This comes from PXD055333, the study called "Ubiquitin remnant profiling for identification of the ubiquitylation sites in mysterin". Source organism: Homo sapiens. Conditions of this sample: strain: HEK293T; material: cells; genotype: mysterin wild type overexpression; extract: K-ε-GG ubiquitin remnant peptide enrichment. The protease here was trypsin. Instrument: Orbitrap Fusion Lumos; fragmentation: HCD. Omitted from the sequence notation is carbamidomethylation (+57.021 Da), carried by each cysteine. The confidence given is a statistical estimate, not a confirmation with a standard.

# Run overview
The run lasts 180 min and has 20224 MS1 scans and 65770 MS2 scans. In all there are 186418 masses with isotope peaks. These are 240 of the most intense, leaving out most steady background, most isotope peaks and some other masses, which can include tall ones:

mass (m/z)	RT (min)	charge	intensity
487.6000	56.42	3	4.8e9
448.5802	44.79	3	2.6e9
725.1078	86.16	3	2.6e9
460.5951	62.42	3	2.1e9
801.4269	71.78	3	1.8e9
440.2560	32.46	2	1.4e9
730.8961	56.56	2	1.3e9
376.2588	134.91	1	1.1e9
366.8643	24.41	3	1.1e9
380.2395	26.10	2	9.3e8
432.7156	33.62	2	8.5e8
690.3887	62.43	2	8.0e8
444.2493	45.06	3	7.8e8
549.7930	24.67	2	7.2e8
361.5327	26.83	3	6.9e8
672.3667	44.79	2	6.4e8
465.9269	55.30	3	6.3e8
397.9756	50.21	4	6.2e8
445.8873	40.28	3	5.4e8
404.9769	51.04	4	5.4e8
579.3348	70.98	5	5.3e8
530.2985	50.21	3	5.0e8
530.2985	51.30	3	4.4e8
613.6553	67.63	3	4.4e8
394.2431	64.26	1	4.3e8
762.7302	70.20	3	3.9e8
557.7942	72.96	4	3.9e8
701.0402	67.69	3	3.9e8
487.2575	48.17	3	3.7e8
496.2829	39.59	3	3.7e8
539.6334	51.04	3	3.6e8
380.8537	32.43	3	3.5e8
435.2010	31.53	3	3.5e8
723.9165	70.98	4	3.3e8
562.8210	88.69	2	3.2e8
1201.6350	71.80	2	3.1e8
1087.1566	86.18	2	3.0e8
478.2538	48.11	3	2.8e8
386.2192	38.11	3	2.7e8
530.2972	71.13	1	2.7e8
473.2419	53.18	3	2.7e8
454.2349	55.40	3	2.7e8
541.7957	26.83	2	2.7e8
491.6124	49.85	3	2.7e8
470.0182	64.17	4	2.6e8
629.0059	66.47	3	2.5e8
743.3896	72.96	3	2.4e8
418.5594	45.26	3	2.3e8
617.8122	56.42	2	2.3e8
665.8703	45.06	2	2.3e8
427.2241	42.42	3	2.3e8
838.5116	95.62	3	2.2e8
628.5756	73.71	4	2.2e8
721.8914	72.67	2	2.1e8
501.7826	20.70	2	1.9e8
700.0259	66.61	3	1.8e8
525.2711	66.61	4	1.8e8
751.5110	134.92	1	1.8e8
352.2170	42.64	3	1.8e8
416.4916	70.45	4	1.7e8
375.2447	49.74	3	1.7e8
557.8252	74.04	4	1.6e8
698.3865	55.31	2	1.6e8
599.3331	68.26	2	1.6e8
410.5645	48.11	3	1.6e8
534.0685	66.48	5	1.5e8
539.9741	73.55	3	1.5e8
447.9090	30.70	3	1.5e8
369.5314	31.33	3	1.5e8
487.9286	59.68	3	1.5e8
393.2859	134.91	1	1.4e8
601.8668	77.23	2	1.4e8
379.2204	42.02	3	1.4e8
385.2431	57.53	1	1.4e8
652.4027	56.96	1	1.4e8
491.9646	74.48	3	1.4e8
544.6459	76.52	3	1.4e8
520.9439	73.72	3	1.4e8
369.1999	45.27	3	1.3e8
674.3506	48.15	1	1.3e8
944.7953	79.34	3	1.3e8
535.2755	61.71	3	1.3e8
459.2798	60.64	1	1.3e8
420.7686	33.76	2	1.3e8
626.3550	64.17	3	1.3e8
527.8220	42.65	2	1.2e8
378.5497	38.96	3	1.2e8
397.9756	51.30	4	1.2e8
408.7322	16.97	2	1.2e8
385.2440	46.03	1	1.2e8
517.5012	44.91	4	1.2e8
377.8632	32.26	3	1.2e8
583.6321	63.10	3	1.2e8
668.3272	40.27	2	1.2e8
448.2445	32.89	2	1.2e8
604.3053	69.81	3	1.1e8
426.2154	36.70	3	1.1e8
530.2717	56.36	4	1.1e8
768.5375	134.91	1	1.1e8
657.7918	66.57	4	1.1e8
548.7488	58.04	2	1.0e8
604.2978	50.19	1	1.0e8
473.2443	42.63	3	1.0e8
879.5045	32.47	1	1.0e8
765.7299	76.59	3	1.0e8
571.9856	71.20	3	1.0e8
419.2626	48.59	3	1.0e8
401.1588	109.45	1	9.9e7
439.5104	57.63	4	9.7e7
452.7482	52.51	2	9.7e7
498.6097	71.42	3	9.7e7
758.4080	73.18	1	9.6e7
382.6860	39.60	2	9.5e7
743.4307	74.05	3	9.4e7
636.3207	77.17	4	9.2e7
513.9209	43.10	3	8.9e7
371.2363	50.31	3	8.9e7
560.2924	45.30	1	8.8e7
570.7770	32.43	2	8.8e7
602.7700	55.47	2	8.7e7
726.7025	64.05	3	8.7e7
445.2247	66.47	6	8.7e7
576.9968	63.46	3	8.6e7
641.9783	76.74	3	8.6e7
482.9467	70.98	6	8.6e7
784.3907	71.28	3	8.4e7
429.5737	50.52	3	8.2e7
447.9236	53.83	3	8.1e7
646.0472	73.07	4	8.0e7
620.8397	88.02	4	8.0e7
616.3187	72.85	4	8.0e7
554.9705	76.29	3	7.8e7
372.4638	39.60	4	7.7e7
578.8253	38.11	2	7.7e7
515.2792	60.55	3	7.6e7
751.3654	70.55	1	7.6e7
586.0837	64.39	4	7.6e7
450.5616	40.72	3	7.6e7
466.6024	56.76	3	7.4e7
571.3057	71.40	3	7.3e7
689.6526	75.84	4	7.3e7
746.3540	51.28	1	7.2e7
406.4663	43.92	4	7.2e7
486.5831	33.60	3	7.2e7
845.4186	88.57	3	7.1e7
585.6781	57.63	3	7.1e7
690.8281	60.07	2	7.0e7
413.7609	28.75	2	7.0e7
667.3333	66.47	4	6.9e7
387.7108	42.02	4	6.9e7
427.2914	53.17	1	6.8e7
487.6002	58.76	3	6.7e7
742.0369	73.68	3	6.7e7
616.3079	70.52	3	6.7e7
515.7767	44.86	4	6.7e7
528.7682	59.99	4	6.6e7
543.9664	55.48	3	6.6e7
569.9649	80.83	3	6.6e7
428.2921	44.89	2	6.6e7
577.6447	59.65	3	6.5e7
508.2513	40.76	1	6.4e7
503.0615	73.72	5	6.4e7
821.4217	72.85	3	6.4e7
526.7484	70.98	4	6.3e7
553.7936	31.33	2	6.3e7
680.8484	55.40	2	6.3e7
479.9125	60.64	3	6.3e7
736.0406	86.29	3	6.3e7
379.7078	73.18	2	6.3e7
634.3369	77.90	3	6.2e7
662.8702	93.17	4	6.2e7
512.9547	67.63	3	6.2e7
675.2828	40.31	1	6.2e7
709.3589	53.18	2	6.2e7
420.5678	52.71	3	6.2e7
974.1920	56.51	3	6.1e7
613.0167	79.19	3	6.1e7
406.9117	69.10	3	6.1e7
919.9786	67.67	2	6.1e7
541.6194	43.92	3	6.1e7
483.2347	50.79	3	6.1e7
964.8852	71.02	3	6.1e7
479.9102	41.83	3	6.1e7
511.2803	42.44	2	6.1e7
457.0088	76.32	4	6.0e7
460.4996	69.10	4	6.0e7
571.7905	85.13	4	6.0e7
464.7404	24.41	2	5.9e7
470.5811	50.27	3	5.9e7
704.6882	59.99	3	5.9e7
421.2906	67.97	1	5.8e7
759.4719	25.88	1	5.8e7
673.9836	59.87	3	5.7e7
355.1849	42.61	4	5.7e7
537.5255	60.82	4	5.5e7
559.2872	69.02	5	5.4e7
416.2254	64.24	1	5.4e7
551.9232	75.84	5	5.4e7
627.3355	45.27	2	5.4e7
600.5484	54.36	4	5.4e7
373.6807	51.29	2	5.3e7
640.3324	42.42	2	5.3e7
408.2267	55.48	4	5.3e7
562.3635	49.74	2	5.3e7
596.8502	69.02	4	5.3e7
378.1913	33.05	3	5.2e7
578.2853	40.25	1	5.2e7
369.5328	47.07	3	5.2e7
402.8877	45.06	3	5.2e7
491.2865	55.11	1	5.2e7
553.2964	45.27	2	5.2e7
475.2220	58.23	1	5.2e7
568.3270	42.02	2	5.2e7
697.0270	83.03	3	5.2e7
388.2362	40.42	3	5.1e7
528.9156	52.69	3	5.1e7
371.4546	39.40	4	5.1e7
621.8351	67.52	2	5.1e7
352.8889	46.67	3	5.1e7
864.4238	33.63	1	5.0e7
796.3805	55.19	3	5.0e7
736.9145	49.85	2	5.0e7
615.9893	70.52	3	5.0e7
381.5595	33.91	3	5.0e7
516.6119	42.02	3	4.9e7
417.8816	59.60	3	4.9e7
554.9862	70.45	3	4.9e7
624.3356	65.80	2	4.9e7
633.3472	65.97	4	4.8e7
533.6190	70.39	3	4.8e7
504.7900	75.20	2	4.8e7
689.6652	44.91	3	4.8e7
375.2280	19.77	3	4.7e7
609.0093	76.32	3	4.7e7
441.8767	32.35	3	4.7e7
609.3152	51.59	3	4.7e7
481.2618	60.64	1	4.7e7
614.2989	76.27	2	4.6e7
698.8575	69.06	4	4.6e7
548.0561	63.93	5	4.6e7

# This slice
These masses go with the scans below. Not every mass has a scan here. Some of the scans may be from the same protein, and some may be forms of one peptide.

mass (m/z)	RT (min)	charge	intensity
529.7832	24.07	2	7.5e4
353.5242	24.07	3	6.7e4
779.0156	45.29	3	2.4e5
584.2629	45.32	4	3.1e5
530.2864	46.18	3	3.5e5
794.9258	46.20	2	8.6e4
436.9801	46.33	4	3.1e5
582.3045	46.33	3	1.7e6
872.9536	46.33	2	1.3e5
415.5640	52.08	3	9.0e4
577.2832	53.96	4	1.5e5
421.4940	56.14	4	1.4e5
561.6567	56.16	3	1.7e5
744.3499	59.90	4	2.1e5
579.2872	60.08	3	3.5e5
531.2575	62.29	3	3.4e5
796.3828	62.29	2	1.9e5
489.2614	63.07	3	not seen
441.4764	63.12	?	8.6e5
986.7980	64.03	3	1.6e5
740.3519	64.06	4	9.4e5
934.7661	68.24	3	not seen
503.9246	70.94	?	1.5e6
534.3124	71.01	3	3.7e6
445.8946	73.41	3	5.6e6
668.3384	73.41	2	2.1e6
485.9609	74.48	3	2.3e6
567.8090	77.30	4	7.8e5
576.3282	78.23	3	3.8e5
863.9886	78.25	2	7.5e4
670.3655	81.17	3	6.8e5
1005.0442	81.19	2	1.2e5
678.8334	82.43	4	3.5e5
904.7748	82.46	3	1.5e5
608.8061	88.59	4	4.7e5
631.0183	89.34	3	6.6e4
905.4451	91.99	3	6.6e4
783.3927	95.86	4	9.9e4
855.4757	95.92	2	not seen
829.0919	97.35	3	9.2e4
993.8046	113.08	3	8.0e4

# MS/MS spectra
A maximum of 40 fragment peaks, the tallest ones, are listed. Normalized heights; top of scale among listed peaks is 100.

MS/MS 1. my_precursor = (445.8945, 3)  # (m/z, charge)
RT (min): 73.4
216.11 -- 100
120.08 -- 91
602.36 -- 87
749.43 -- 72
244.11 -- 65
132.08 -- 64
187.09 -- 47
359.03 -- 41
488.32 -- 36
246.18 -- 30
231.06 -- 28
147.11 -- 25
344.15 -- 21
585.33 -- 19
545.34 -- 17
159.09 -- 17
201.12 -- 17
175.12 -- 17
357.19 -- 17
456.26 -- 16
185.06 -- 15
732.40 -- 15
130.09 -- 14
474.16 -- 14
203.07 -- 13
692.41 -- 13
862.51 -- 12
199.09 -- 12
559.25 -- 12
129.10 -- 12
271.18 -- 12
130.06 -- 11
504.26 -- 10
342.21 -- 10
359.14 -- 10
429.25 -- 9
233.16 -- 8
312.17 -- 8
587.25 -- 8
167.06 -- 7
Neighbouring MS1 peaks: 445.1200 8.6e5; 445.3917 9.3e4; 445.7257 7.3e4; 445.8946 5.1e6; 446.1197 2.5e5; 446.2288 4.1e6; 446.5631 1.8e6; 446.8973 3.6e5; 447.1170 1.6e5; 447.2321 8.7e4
Identified fragments: 120.08 = Imm-F, 129.10 = y1-H2O, 130.09 = y1-NH3, 147.11 = y1, 159.09 = Imm-W, 203.07 = internal DD-CO, 216.11 = a2, 231.06 = internal DD, 244.11 = b2, 246.18 = y2, 342.21 = internal K[GG]V, 344.15 = internal DDL, 357.19 = internal NK[GG], 359.14 = b3, 456.26 = internal NK[GG]V, 474.16 = b4, 488.32 = y3, 504.26 = internal FNK[GG], 559.25 = a5, 585.33 = y4-NH3, 587.25 = b5, 602.36 = y4, 732.40 = y5-NH3, 749.43 = y5, 862.51 = y6
Peptide call: GWDDLFNK[GG]VK
Confidence in the match: firm, 99%
Source protein: Cytoplasmic dynein 1 heavy chain 1 (DYNC1H1, Q14204)

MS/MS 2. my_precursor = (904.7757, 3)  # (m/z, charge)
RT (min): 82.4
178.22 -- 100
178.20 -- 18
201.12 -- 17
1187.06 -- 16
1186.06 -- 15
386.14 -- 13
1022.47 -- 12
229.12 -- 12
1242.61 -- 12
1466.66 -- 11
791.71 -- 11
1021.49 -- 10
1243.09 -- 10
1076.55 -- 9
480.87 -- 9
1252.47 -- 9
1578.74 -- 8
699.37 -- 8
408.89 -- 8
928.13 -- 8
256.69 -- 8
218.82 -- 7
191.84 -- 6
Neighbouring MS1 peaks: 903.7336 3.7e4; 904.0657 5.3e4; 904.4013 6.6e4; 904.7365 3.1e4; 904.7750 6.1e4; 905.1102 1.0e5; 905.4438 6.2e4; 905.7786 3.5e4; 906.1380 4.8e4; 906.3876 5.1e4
Identified fragments: 201.12 = a2, 229.12 = b2, 699.37 = y6, 1021.49 = y18^2+, 1076.55 = y9, 1186.06 = y20^2+, 1242.61 = y21^2+, 1578.74 = y14
Peptide call: EVLSK[GG]FGQMLGSNMTEFHSQISK
Confidence in the match: good, 90%
Source protein: Cytoplasmic dynein 1 heavy chain 1 (DYNC1H1, Q14204)

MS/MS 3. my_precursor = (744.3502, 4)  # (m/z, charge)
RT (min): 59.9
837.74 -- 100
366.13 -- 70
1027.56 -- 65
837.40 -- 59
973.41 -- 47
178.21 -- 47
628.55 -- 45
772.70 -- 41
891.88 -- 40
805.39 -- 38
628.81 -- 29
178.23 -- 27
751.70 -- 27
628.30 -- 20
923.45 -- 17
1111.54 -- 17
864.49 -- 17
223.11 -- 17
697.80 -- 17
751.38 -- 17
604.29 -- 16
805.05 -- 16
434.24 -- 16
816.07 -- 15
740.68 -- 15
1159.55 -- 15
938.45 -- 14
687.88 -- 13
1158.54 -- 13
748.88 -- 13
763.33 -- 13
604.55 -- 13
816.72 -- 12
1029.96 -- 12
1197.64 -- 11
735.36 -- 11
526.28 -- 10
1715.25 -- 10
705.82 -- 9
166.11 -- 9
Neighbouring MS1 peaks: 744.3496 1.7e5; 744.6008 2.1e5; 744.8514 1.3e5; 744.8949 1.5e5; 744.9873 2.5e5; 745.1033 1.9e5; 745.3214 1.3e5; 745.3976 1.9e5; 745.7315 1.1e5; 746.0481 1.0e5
Identified fragments: 166.11 = y2^2+, 223.11 = a2, 366.13 = b3, 748.88 = y11^2+, 772.70 = y18^3+, 805.05 = y19^3+, 805.39 = y19^3+ isotope, 837.40 = y20^3+, 837.74 = y20^3+ isotope, 923.45 = y14^2+, 1158.54 = y18^2+
Peptide call: SYDVPPPPM[Oxidation]EPDHPFYSNISK[GG]DRR
Confidence in the match: good, 90%
Source protein: Phosphoglycerate mutase 1 (PGAM1, P18669) (or a close relative)

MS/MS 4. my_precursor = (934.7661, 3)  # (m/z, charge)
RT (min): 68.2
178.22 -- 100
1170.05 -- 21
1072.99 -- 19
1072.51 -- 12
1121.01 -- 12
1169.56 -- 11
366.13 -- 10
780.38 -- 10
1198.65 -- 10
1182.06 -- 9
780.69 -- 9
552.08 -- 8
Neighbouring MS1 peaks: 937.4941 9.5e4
Identified fragments: 366.13 = b3, 1072.51 = y17^2+, 1121.01 = y18^2+, 1169.56 = y19^2+, 1170.05 = y19^2+ isotope
Peptide call: SYDVPPPPMEPDHPFYSNISK[GG]DR
Confidence in the match: tentative, 60%
Source protein: Phosphoglycerate mutase 1 (PGAM1, P18669) (or a close relative), if the peptide is right

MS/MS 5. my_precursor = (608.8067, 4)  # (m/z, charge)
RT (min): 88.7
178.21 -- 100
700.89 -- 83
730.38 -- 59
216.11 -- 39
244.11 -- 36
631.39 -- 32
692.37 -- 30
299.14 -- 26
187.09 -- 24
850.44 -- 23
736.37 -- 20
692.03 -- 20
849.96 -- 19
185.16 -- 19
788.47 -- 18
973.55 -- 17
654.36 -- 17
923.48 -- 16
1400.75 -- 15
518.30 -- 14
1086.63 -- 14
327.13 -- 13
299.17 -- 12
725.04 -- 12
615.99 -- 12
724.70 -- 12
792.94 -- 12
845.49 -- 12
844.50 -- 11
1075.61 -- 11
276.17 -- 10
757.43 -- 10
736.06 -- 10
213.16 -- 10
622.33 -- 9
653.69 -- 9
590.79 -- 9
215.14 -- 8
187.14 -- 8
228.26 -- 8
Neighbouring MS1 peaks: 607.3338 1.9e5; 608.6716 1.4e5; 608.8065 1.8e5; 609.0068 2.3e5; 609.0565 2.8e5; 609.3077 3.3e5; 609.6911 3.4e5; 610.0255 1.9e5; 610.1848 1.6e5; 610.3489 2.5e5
Identified fragments: 216.11 = a2, 244.11 = b2, 615.99 = y15^3+, 622.33 = y6, 653.69 = y16^3+, 692.03 = y17^3+, 692.37 = y17^3+ isotope, 730.38 = y18^3+, 736.37 = y7, 792.94 = y13^2+, 849.96 = y14^2+, 923.48 = y15^2+
Peptide call: GWDDLFNK[GG]VKEHINSVSAMK
Confidence in the match: fair, 65%
Not ruled out: GWDDLFNKVK[GG]EHINSVSAMK, speculative, 20%
The doubt is over which residue is modified.
Source protein: Cytoplasmic dynein 1 heavy chain 1 (DYNC1H1, Q14204)

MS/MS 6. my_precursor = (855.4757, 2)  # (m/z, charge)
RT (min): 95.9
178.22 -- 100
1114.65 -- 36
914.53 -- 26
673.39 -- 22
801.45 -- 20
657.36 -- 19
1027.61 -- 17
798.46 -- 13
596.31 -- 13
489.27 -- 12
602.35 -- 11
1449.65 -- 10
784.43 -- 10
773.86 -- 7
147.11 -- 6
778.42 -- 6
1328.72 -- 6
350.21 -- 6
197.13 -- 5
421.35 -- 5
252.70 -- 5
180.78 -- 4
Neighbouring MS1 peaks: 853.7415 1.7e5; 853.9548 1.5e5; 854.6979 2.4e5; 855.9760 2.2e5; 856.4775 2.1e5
Identified fragments: 147.11 = y1, 197.13 = a2, 489.27 = y4, 596.31 = b4, 602.35 = y5, 673.39 = y6, 778.42 = b6-H2O, 784.43 = y7-NH3, 801.45 = y7, 914.53 = y8, 1027.61 = y9, 1114.65 = y10
Peptide call: [Gln->pyro-Glu]-QLEK[GG]SLLQALNEVK
Confidence in the match: firm, 99%
Source protein: Cytoplasmic dynein 1 heavy chain 1 (DYNC1H1, Q14204)

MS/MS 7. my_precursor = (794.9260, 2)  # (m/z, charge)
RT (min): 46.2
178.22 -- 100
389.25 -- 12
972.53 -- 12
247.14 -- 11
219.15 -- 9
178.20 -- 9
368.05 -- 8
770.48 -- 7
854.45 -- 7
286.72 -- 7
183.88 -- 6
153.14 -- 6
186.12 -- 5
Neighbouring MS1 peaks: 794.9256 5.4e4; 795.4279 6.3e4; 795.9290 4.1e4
Identified fragments: 219.15 = a2, 247.14 = b2, 389.25 = y2, 972.53 = y7
Peptide call: VFANNADQQLVK[GG]K
Confidence in the match: good, 85%
Not ruled out: VFANNADQQLVKK[GG], speculative, 5%
The doubt is over which residue is modified.
Source protein: PCI domain-containing protein 2 (PCID2, Q5JVF3)

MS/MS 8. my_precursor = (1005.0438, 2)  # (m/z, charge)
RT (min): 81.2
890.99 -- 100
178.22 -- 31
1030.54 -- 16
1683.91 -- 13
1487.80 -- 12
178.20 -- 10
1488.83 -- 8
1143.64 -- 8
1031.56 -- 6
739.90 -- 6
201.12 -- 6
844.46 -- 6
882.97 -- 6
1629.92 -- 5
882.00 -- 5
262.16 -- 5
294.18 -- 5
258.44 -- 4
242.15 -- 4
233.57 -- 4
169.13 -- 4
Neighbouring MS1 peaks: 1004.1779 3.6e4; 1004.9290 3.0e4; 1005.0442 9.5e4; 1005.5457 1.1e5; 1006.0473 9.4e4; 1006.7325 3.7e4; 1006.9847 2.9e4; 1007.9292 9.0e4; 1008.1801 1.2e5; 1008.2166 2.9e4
Identified fragments: 201.12 = a2, 242.15 = internal QI, 739.90 = b13^2+, 844.46 = y6, 882.00 = y15-H2O^2+, 890.99 = y15^2+, 1030.54 = y7, 1143.64 = y8, 1487.80 = y12, 1683.91 = y14
Peptide call: DLPPVSGSIIWAK[GG]QIDR
Confidence in the match: good, 90%
Source protein: Cytoplasmic dynein 1 heavy chain 1 (DYNC1H1, Q14204)

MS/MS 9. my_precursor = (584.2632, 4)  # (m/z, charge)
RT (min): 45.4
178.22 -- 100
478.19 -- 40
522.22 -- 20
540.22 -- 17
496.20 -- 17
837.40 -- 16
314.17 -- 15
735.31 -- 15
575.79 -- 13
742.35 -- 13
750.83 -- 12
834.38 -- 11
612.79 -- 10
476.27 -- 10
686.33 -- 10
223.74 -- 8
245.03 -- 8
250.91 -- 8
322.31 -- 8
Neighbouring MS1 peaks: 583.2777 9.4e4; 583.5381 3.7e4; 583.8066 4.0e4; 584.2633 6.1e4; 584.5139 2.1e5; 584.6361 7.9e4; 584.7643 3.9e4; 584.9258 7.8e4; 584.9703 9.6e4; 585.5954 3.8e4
Identified fragments: 612.79 = y12^2+, 735.31 = b6, 750.83 = y14^2+, 834.38 = b7
Peptide call: TK[GG]SCSGVEFSTSGHAYTDTGK
Confidence in the match: tentative, 60%
Source protein: Non-selective voltage-gated ion channel VDAC3 (VDAC3, Q9Y277), if the peptide is right

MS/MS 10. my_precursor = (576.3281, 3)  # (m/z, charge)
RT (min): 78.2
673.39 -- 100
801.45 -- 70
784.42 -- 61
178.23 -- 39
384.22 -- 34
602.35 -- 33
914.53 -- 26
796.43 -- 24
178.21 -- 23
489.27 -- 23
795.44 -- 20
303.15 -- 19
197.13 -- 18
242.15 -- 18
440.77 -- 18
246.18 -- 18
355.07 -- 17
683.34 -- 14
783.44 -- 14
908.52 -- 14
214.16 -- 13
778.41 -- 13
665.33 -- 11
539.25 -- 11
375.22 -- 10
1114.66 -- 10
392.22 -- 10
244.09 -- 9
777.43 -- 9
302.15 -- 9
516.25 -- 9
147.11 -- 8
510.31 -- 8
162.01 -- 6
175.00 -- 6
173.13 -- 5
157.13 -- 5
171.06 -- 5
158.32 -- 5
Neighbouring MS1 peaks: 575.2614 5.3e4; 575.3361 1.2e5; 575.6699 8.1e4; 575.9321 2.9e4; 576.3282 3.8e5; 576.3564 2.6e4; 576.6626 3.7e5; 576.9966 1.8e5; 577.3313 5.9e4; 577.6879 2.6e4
Against scan 6, the neutral mass is about 17.03 Da heavier. The peaks in common include scan 6's y1, y4, y5, y6, y7 and y8.
Identified fragments: 147.11 = y1, 214.16 = a2, 242.15 = b2, 244.09 = internal NE, 246.18 = y2, 375.22 = y3, 392.22 = y7-H2O^2+, 489.27 = y4, 602.35 = y5, 673.39 = y6, 683.34 = b5-NH3, 783.44 = y7-H2O, 784.42 = y7-NH3, 795.44 = b6-H2O, 796.43 = b6-NH3, 801.45 = y7, 908.52 = b7-H2O, 914.53 = y8
Peptide call: QLEK[GG]SLLQALNEVK
Confidence in the match: firm, 99%
Source protein: Cytoplasmic dynein 1 heavy chain 1 (DYNC1H1, Q14204)

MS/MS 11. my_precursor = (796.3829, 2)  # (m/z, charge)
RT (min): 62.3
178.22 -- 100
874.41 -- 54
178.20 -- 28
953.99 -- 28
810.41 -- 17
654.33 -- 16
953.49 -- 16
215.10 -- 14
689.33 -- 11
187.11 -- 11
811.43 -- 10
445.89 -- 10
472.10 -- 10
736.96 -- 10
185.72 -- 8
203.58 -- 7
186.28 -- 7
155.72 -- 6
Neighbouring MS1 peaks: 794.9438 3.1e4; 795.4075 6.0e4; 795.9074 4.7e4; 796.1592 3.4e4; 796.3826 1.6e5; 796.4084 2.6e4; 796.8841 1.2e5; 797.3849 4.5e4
Identified fragments: 187.11 = a2, 215.10 = b2, 654.33 = y6, 689.33 = y11^2+, 810.41 = y8-CH4SO, 874.41 = y8
Peptide call: DVFNK[GG]GYGFGM[Oxidation]VK
Confidence in the match: good, 90%
Source protein: Non-selective voltage-gated ion channel VDAC3 (VDAC3, Q9Y277)

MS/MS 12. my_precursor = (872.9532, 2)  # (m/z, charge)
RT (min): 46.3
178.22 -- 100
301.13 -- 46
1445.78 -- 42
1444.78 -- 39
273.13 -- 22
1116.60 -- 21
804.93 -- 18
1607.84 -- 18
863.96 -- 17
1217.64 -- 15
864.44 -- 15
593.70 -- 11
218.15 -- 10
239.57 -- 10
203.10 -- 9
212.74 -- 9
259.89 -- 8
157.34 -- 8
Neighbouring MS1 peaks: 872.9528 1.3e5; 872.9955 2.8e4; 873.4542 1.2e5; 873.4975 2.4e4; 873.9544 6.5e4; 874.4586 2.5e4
Identified fragments: 218.15 = y2, 273.13 = a2, 301.13 = b2, 863.96 = precursor-H2O^2+, 864.44 = precursor-NH3^2+, 1116.60 = y10, 1217.64 = y11, 1444.78 = y14, 1445.78 = y14 isotope, 1607.84 = y15
Peptide call: HYGGLTGLNK[GG]AETAAK
Confidence in the match: good, 85%
Source protein: Phosphoglycerate mutase 1 (PGAM1, P18669) (or a close relative)

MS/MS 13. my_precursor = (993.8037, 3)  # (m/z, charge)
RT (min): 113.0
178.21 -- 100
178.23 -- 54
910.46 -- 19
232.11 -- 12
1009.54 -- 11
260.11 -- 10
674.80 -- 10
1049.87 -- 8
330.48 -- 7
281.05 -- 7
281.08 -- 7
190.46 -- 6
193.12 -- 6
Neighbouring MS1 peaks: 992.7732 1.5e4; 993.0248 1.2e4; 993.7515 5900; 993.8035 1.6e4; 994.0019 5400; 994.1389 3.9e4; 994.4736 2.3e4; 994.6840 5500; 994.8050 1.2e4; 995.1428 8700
Identified fragments: 232.11 = a2, 260.11 = b2, 910.46 = y7, 1009.54 = y8
Peptide call: CVLNWFGDWSTEALYQVGK[GG]EFTSK
Confidence in the match: tentative, 55%
Not ruled out: CVLNWFGDWSTEALYQVGKEFTSK[GG], speculative, 5%
The doubt is over which residue is modified.
Source protein: Cytoplasmic dynein 1 heavy chain 1 (DYNC1H1, Q14204), if the peptide is right

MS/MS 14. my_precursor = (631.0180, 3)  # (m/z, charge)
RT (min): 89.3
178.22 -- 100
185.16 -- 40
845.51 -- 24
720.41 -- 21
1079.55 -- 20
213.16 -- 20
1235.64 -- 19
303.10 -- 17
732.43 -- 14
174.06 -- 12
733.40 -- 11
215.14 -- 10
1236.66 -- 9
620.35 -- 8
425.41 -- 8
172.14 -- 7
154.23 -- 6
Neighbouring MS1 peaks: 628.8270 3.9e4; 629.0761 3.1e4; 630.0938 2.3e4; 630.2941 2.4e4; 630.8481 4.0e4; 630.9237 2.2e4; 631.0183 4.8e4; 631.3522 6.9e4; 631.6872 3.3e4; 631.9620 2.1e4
Identified fragments: 185.16 = a2, 213.16 = b2, 720.41 = y5, 1079.55 = y8, 1235.64 = y10
Peptide call: VLLTTQGVDMISK[GG]MLK
Confidence in the match: fair, 80%
Not ruled out: VLLTTQGVDMISKMLK[GG], speculative, 5%
The doubt is over which residue is modified.
Source protein: Cytoplasmic dynein 1 heavy chain 1 (DYNC1H1, Q14204)

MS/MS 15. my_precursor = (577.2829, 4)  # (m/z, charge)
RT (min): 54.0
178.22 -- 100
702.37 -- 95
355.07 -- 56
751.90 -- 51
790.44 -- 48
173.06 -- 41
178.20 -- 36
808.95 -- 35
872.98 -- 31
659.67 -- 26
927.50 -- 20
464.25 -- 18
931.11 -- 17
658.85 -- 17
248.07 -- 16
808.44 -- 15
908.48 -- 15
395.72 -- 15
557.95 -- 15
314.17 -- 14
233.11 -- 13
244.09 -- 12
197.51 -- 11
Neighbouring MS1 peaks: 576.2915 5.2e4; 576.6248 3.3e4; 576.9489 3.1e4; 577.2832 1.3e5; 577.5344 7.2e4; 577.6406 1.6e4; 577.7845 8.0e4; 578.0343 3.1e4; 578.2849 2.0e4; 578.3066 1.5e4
Identified fragments: 173.06 = b2, 244.09 = b3, 248.07 = internal SC, 314.17 = internal AEL, 395.72 = y7^2+, 464.25 = y8^2+, 658.85 = y10^2+, 702.37 = y11^2+, 751.90 = y12^2+, 790.44 = y7, 808.44 = y13^2+, 872.98 = y14^2+, 908.48 = y15^2+, 927.50 = y8
Peptide call: DGASCAELVSFK[GG]HPHVANPR
Confidence in the match: firm, 99%
Source protein: PCI domain-containing protein 2 (PCID2, Q5JVF3)

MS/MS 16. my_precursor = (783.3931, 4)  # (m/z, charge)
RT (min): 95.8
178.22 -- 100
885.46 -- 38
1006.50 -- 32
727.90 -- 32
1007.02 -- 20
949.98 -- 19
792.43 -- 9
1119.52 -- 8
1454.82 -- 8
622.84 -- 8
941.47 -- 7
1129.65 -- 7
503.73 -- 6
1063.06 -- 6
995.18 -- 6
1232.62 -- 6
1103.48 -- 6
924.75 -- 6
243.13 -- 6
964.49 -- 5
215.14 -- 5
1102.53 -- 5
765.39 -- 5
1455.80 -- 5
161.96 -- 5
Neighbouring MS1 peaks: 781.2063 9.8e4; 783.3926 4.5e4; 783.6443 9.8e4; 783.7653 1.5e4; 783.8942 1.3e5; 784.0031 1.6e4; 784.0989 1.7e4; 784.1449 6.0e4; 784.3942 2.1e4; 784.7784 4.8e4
Identified fragments: 622.84 = y9^2+, 727.90 = y11^2+, 792.43 = y12^2+, 885.46 = y14^2+, 941.47 = y15-NH3^2+, 949.98 = y15^2+, 1063.06 = y17^2+, 1119.52 = b9, 1129.65 = y8, 1232.62 = b10
Peptide call: VGEYWWNAILEGEEPIDIDKINK[GG]ER
Confidence in the match: tentative, 50%
Not ruled out: VGEYWWNAILEGEEPIDIDK[GG]INKER, tentative, 40%
The doubt is over which residue is modified.
Source protein: NudC domain-containing protein 3 (NUDCD3, Q8IVD9)

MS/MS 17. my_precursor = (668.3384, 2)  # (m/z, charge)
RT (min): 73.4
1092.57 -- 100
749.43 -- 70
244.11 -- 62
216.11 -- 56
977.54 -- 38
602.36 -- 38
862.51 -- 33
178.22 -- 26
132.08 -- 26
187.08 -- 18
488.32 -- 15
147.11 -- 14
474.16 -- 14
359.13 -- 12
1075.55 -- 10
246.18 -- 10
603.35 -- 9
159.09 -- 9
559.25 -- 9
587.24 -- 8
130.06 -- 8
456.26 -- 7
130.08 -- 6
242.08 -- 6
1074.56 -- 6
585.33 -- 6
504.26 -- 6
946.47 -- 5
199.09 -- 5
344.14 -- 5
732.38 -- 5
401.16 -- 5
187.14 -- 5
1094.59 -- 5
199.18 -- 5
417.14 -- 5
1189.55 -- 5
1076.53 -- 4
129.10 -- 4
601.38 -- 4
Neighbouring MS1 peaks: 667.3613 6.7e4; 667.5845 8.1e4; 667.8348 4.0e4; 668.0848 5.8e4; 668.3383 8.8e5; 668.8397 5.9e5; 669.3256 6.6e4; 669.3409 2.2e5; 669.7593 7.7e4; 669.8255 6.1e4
Same neutral mass as scan 1, at another charge and at about the same time. Shared peaks include scan 1's b4, b5, y1, y2, y3, y4, y5 and y6.
Identified fragments: 129.10 = y1-H2O, 130.08 = y1-NH3, 147.11 = y1, 159.09 = Imm-W, 216.11 = a2, 244.11 = b2, 246.18 = y2, 344.14 = internal DDL, 359.13 = b3, 417.14 = internal WDD, 456.26 = internal NK[GG]V, 474.16 = b4, 488.32 = y3, 504.26 = internal FNK[GG], 559.25 = a5, 585.33 = y4-NH3, 587.24 = b5, 602.36 = y4, 749.43 = y5, 862.51 = y6, 977.54 = y7, 1074.56 = y8-H2O, 1075.55 = y8-NH3, 1092.57 = y8, 1189.55 = b9
Peptide call: GWDDLFNK[GG]VK
Confidence in the match: firm, 99%
Source protein: Cytoplasmic dynein 1 heavy chain 1 (DYNC1H1, Q14204)

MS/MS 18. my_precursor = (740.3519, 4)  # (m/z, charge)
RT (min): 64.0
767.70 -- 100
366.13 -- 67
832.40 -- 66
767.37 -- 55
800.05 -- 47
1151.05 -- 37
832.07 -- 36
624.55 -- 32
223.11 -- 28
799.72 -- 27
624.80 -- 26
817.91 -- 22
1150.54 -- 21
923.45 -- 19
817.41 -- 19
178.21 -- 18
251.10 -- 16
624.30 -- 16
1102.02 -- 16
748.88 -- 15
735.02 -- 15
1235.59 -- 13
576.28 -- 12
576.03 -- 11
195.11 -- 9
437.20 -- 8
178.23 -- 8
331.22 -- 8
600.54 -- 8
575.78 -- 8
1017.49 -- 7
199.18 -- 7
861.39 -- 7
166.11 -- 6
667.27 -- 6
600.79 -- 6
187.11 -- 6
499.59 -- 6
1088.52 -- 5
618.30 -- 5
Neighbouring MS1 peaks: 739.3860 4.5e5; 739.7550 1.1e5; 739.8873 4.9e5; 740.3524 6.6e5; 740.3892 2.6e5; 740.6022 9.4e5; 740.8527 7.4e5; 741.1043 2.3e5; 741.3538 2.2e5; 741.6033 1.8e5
Relative to scan 3, this peptide measures about 15.99 Da lighter. The peaks in common include scan 3's b3, y2^2+, y11^2+ and y14^2+. Moved by the same mass, divided by the ion's charge: scan 3's y18^2+ to 1150.54, y18^3+ to 767.37, y19^3+ to 799.72, y20^3+ to 832.07.
Identified fragments: 166.11 = y2^2+, 195.11 = internal PP, 223.11 = a2, 251.10 = b2, 331.22 = y2, 366.13 = b3, 499.59 = y11^3+, 667.27 = internal PPMEPD, 735.02 = y17^3+, 748.88 = y11^2+, 767.37 = y18^3+, 767.70 = y18^3+ isotope, 799.72 = y19^3+, 800.05 = y19^3+ isotope, 817.41 = y12^2+, 817.91 = y12^2+ isotope, 832.07 = y20^3+, 832.40 = y20^3+ isotope, 923.45 = y14^2+, 1102.02 = y17^2+, 1150.54 = y18^2+, 1151.05 = y18^2+ isotope
Peptide call: SYDVPPPPMEPDHPFYSNISK[GG]DRR
Confidence in the match: good, 90%
Source protein: Phosphoglycerate mutase 1 (PGAM1, P18669) (or a close relative)

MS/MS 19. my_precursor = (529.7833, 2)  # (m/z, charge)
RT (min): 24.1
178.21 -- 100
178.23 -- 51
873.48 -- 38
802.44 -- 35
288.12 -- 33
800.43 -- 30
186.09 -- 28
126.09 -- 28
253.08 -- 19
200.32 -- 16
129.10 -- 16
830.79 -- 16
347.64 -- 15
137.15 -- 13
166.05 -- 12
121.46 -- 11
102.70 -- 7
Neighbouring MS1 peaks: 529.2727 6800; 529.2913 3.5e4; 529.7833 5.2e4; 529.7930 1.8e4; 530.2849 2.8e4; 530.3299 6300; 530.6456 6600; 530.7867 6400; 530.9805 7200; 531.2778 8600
Identified fragments: 129.10 = y1-H2O, 186.09 = b2, 802.44 = y6, 873.48 = y7
Peptide call: NAAANDK[GG]LK
Confidence in the match: good, 85%
Source protein: Cytoplasmic dynein 1 heavy chain 1 (DYNC1H1, Q14204)

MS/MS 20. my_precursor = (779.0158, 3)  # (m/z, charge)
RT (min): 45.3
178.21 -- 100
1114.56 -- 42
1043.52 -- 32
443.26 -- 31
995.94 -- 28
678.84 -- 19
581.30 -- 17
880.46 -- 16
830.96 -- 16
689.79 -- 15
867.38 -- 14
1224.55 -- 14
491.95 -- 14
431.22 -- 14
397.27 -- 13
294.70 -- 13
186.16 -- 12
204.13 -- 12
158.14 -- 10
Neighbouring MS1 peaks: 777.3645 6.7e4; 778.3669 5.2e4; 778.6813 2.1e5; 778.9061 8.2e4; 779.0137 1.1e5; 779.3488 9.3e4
Identified fragments: 204.13 = y2, 431.22 = b3, 995.94 = y19^2+, 1224.55 = y12
Peptide call: TK[GG]SCSGVEFSTSGHAYTDTGK picked at isotope +1
Confidence in the match: tentative, 60%
Source protein: Non-selective voltage-gated ion channel VDAC3 (VDAC3, Q9Y277), if the peptide is right

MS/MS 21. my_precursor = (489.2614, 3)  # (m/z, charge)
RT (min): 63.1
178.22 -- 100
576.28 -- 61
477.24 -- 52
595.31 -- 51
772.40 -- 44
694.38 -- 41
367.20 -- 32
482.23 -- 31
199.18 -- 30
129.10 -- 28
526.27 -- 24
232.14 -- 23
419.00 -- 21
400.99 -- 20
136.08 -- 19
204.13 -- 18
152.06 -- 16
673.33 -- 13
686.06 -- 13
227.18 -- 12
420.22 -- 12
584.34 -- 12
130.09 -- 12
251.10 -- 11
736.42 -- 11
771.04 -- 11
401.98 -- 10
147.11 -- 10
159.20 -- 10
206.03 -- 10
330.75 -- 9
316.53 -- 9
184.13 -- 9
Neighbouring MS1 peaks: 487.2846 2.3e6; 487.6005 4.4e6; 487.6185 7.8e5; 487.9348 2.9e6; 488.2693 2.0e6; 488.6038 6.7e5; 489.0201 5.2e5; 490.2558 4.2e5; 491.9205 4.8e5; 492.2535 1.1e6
Identified fragments: 129.10 = y1-H2O, 130.09 = y1-NH3, 136.08 = Imm-Y, 147.11 = y1, 204.13 = y2, 367.20 = y3, 482.23 = y4, 576.28 = b4, 595.31 = y5, 673.33 = b5, 694.38 = y6, 772.40 = b6
Peptide call: K[GG]EFGPVVIDYGK
Confidence in the match: firm, 99%
Source protein: Cytoplasmic dynein 1 heavy chain 1 (DYNC1H1, Q14204)

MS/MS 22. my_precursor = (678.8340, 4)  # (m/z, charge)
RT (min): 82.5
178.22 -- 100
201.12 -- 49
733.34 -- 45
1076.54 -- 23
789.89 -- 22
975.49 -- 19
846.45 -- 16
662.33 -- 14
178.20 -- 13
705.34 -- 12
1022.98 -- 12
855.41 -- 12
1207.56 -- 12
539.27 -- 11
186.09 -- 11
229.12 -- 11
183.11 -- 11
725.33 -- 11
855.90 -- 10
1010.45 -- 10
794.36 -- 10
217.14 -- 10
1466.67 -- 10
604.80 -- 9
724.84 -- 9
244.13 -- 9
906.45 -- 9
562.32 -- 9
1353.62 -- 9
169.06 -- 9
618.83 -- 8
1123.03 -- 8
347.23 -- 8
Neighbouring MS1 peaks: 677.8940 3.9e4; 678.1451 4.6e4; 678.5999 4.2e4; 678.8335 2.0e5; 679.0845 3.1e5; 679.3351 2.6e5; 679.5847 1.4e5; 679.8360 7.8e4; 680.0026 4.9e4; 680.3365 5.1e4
Identified fragments: 186.09 = internal GQ, 201.12 = a2, 229.12 = b2, 347.23 = y3, 562.32 = y5, 724.84 = y13-NH3^2+, 733.34 = y13^2+, 789.89 = y14^2+, 846.45 = y7, 855.41 = y15^2+, 975.49 = y8, 1076.54 = y9, 1207.56 = y10
Peptide call: EVLSK[GG]FGQMLGSNMTEFHSQISK
Confidence in the match: good, 90%
Source protein: Cytoplasmic dynein 1 heavy chain 1 (DYNC1H1, Q14204)

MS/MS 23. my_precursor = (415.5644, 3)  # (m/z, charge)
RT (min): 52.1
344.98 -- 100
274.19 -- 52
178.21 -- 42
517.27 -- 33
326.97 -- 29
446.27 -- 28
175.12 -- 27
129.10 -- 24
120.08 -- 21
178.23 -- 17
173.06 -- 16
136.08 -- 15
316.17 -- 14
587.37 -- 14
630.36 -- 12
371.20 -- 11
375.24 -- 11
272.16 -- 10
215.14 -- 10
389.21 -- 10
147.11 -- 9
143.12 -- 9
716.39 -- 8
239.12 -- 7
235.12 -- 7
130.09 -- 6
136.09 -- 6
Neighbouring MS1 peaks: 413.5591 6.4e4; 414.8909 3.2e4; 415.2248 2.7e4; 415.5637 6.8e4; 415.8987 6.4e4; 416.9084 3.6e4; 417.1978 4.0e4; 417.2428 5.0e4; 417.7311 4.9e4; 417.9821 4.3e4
Identified fragments: 175.12 = y1, 274.19 = y2, 371.20 = y3-H2O, 389.21 = y3, 517.27 = y4, 630.36 = y5
Peptide call: MGAK[GG]LLQDVR
Confidence in the match: firm, 99%
Source protein: Cytoplasmic dynein 1 heavy chain 1 (DYNC1H1, Q14204)

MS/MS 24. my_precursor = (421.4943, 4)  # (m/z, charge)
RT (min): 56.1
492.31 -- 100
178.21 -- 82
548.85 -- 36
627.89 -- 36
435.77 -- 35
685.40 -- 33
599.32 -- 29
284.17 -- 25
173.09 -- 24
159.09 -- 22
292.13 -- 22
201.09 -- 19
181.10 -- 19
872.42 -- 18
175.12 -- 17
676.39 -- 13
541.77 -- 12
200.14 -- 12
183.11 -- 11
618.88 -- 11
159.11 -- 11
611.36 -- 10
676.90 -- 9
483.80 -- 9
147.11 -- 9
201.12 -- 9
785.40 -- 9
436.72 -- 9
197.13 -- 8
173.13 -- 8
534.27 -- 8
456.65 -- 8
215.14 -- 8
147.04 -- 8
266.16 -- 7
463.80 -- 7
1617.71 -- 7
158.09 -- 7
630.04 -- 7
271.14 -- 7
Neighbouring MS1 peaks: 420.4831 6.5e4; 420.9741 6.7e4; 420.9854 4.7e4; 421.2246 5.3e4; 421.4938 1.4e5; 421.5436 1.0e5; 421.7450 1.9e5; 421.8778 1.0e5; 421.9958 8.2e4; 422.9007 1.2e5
Identified fragments: 158.09 = y1-NH3, 173.09 = a2, 175.12 = y1, 197.13 = internal TI-H2O, 201.09 = b2, 215.14 = internal TI, 435.77 = y6^2+, 483.80 = y7-NH3^2+, 492.31 = y7^2+, 548.85 = y8^2+, 611.36 = y5-NH3, 618.88 = y10-H2O^2+, 627.89 = y10^2+, 676.39 = y11-H2O^2+, 685.40 = y11^2+
Peptide call: AELDGTILK[GG]SRPLR
Confidence in the match: firm, 99%
Source protein: Paraspeckle component 1 (PSPC1, Q8WXF1)

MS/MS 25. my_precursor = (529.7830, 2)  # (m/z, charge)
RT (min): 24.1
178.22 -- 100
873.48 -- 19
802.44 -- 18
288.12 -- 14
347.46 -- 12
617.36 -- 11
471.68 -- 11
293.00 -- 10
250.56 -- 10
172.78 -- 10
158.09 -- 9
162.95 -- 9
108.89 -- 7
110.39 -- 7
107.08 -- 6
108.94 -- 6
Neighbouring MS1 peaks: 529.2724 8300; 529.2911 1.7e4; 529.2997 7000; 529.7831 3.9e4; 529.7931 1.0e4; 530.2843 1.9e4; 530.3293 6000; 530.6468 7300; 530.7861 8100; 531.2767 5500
Identified fragments: 158.09 = a2, 617.36 = y4, 802.44 = y6, 873.48 = y7
Peptide call: NAAANDK[GG]LK
Confidence in the match: fair, 65%
Not ruled out: NAAANDKLK[GG], speculative, 25%
The doubt is over which residue is modified.
Source protein: Cytoplasmic dynein 1 heavy chain 1 (DYNC1H1, Q14204)

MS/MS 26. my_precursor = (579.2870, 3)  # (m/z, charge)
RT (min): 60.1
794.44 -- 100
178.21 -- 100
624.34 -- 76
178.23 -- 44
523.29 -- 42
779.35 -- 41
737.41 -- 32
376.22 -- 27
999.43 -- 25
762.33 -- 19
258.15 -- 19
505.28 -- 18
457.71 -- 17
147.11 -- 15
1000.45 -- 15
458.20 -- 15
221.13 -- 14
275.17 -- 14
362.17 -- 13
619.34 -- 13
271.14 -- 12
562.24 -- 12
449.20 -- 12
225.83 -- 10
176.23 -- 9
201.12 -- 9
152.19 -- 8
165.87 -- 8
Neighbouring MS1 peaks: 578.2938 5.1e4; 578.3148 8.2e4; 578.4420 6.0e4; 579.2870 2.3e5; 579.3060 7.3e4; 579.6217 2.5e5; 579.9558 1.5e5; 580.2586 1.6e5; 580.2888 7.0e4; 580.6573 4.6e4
Identified fragments: 147.11 = y1, 258.15 = y2-NH3, 275.17 = y2, 376.22 = y3, 505.28 = b3, 523.29 = y4, 624.34 = y5, 737.41 = y6, 762.33 = b5-NH3, 779.35 = b5, 794.44 = y7, 999.43 = b7
Peptide call: YK[GG]VCNYGLTFTQK
Confidence in the match: firm, 99%
Source protein: Non-selective voltage-gated ion channel VDAC3 (VDAC3, Q9Y277)

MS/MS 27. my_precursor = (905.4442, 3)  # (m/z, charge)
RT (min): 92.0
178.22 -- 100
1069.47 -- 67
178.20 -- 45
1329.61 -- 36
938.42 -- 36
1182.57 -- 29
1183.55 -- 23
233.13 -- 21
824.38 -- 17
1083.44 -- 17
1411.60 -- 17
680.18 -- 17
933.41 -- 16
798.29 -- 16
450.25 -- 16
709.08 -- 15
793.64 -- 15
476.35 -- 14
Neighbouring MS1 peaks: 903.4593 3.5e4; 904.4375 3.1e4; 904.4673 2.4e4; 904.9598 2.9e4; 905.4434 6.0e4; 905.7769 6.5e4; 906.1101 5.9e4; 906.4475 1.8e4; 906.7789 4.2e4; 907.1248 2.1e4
Identified fragments: 233.13 = a2, 824.38 = y5, 938.42 = y6, 1069.47 = y7, 1182.57 = y8, 1329.61 = y9
Peptide call: YPLIIDPSGQATEFIMNEYK[GG]DR
Confidence in the match: tentative, 60%
Source protein: Cytoplasmic dynein 1 heavy chain 1 (DYNC1H1, Q14204), if the peptide is right

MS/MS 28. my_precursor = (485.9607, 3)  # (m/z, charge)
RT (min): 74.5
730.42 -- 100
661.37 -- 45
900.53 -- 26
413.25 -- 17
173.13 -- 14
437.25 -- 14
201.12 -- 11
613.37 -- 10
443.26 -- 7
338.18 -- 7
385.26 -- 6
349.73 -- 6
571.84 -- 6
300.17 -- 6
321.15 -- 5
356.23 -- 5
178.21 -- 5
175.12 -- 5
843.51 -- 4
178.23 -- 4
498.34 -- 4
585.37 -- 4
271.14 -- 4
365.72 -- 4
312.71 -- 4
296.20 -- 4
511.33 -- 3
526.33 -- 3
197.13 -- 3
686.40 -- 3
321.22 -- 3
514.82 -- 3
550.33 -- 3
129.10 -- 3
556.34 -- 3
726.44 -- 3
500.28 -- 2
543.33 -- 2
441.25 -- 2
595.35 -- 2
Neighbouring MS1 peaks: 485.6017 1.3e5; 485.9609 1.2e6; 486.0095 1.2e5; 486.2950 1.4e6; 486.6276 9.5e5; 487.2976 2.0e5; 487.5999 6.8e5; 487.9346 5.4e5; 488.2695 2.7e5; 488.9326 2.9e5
Identified fragments: 175.12 = y1, 300.17 = y4-H2O^2+, 356.23 = internal LKN, 365.72 = y5^2+, 413.25 = y6-H2O^2+, 443.26 = y10^3+, 585.37 = a5, 595.35 = b5-H2O, 613.37 = b5, 726.44 = b6, 730.42 = y5, 843.51 = y6
Peptide call: KLKNELLEAK[GG]R
Confidence in the match: tentative, 60%
Source protein: Synaptotagmin-like protein 5 (SYTL5, Q8TDW5), if the peptide is right

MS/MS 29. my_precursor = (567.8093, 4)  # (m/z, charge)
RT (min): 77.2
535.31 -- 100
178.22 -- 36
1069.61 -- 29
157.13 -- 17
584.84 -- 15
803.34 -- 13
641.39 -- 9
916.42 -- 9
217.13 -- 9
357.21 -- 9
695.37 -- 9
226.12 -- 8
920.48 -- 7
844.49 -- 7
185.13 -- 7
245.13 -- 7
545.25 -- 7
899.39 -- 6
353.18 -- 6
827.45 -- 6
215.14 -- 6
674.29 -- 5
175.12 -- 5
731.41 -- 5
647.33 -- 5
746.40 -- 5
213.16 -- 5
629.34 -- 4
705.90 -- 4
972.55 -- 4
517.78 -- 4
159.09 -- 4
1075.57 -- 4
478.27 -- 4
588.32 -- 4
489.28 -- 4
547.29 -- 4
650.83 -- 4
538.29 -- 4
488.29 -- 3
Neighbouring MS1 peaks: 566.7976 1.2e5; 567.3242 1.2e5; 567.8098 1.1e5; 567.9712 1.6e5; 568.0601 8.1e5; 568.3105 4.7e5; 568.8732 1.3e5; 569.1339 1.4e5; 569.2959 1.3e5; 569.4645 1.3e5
Identified fragments: 157.13 = a2, 159.09 = Imm-W, 175.12 = y1, 185.13 = b2, 213.16 = internal IV, 217.13 = internal PF-CO, 226.12 = internal PQ, 245.13 = internal PF, 357.21 = y8^3+, 478.27 = y7-NH3^2+, 489.28 = y4, 535.31 = y8^2+, 545.25 = internal PFWN, 584.84 = y9^2+, 641.39 = y10^2+, 674.29 = internal PFWNE, 695.37 = y16^3+, 705.90 = y11^2+, 731.41 = y5, 803.34 = internal PFWNEE, 827.45 = y13^2+, 844.49 = y6, 920.48 = y14^2+, 972.55 = y7, 1069.61 = y8
Peptide call: ALPFWNEEIVPQIK[GG]EGKR
Confidence in the match: fair, 80%
Not ruled out: ALPFWNEEIVPQIKEGK[GG]R, speculative, 15%
The doubt is over which residue is modified.
Source protein: Phosphoglycerate mutase 1 (PGAM1, P18669) (or a close relative)

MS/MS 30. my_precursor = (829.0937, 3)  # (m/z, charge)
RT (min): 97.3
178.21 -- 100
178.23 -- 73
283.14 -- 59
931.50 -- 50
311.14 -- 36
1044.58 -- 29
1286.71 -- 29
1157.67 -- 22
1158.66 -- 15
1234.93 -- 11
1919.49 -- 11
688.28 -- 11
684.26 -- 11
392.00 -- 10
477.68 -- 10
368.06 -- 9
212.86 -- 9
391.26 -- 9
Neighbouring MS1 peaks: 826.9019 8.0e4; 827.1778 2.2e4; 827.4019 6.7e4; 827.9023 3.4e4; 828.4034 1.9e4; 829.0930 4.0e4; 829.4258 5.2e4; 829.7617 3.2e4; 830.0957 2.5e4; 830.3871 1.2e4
Identified fragments: 283.14 = a2, 311.14 = b2, 931.50 = y8, 1044.58 = y9, 1157.67 = y10, 1286.71 = y11
Peptide call: FYFVGDEDLLEIIGNSK[GG]NVAK
Confidence in the match: fair, 80%
Not ruled out: FYFVGDEDLLEIIGNSKNVAK[GG], speculative, 10%
The doubt is over which residue is modified.
Source protein: Cytoplasmic dynein 1 heavy chain 1 (DYNC1H1, Q14204)

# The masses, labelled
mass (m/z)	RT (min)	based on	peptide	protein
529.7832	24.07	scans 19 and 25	NAAANDK[GG]LK	DYNC1H1
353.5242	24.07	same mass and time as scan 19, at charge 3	NAAANDK[GG]LK	DYNC1H1
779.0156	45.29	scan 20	TK[GG]SCSGVEFSTSGHAYTDTGK picked at isotope +1 (uncertain)	VDAC3, if the peptide is right
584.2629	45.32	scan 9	TK[GG]SCSGVEFSTSGHAYTDTGK (uncertain)	VDAC3, if the peptide is right
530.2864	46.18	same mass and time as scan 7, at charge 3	VFANNADQQLVK[GG]K (site uncertain)	PCID2
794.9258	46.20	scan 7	VFANNADQQLVK[GG]K (site uncertain)	PCID2
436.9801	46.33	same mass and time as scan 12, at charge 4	HYGGLTGLNK[GG]AETAAK	PGAM1 (or a close relative)
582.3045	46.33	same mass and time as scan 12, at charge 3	HYGGLTGLNK[GG]AETAAK	PGAM1 (or a close relative)
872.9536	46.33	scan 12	HYGGLTGLNK[GG]AETAAK	PGAM1 (or a close relative)
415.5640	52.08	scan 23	MGAK[GG]LLQDVR	DYNC1H1
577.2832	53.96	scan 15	DGASCAELVSFK[GG]HPHVANPR	PCID2
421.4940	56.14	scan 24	AELDGTILK[GG]SRPLR	PSPC1
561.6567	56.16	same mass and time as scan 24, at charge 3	AELDGTILK[GG]SRPLR	PSPC1
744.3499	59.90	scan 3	SYDVPPPPM[Oxidation]EPDHPFYSNISK[GG]DRR	PGAM1 (or a close relative)
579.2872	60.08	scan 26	YK[GG]VCNYGLTFTQK	VDAC3
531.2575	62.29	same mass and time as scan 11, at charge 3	DVFNK[GG]GYGFGM[Oxidation]VK	VDAC3
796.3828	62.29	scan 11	DVFNK[GG]GYGFGM[Oxidation]VK	VDAC3
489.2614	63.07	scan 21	K[GG]EFGPVVIDYGK	DYNC1H1
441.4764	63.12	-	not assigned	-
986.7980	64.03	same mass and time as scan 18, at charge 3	SYDVPPPPMEPDHPFYSNISK[GG]DRR	PGAM1 (or a close relative)
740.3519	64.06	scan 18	SYDVPPPPMEPDHPFYSNISK[GG]DRR	PGAM1 (or a close relative)
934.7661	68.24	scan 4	SYDVPPPPMEPDHPFYSNISK[GG]DR (uncertain)	PGAM1 (or a close relative), if the peptide is right
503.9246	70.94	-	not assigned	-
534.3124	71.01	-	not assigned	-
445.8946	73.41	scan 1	GWDDLFNK[GG]VK	DYNC1H1
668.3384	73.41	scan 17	GWDDLFNK[GG]VK	DYNC1H1
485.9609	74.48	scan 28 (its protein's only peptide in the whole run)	KLKNELLEAK[GG]R (uncertain)	SYTL5, if the peptide is right (rests on one peptide)
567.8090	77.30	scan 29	ALPFWNEEIVPQIK[GG]EGKR (site uncertain)	PGAM1 (or a close relative)
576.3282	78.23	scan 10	QLEK[GG]SLLQALNEVK	DYNC1H1
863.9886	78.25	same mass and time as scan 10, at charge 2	QLEK[GG]SLLQALNEVK	DYNC1H1
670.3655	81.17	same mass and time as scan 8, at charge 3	DLPPVSGSIIWAK[GG]QIDR	DYNC1H1
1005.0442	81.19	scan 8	DLPPVSGSIIWAK[GG]QIDR	DYNC1H1
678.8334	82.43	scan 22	EVLSK[GG]FGQMLGSNMTEFHSQISK	DYNC1H1
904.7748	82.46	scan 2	EVLSK[GG]FGQMLGSNMTEFHSQISK	DYNC1H1
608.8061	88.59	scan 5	GWDDLFNK[GG]VKEHINSVSAMK (site uncertain)	DYNC1H1
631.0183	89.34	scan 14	VLLTTQGVDMISK[GG]MLK (site uncertain)	DYNC1H1
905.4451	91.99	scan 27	YPLIIDPSGQATEFIMNEYK[GG]DR (uncertain)	DYNC1H1, if the peptide is right
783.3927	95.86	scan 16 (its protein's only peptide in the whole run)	VGEYWWNAILEGEEPIDIDKINK[GG]ER (site uncertain)	NUDCD3 (rests on one peptide)
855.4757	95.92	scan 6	[Gln->pyro-Glu]-QLEK[GG]SLLQALNEVK	DYNC1H1
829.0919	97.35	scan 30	FYFVGDEDLLEIIGNSK[GG]NVAK (site uncertain)	DYNC1H1
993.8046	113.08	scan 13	CVLNWFGDWSTEALYQVGK[GG]EFTSK (uncertain)	DYNC1H1, if the peptide is right

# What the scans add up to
- Scans 1, 2, 5, 6, 8, 10, 14, 17, 19, 21, 22, 23, 25 and 30: 10 peptides of Cytoplasmic dynein 1 heavy chain 1 (DYNC1H1, Q14204). These scans cover residues 640-656, 1100-1111, 1126-1148, 1489-1508, 1629-1649, 3233-3241, 3744-3757, 4330-4345 and 4419-4428 of its 4646 residues. Scans 13 and 27 may belong here too.
- Scans 3, 12, 18 and 29: 3 peptides of Phosphoglycerate mutase 1 (PGAM1, P18669). These scans cover residues 91-106, 118-141 and 163-180 of its 254 residues. Each could also come from a close relative. Scan 4 may belong here too.
- Scans 7 and 15: 2 peptides of PCI domain-containing protein 2 (PCID2, Q5JVF3). These scans cover residues 21-40 and 117-129 of its 399 residues.
- Scans 11 and 26: 2 peptides of Non-selective voltage-gated ion channel VDAC3 (VDAC3, Q9Y277). These scans cover residues 16-28 and 62-74 of its 283 residues. Scans 9 and 20 may belong here too.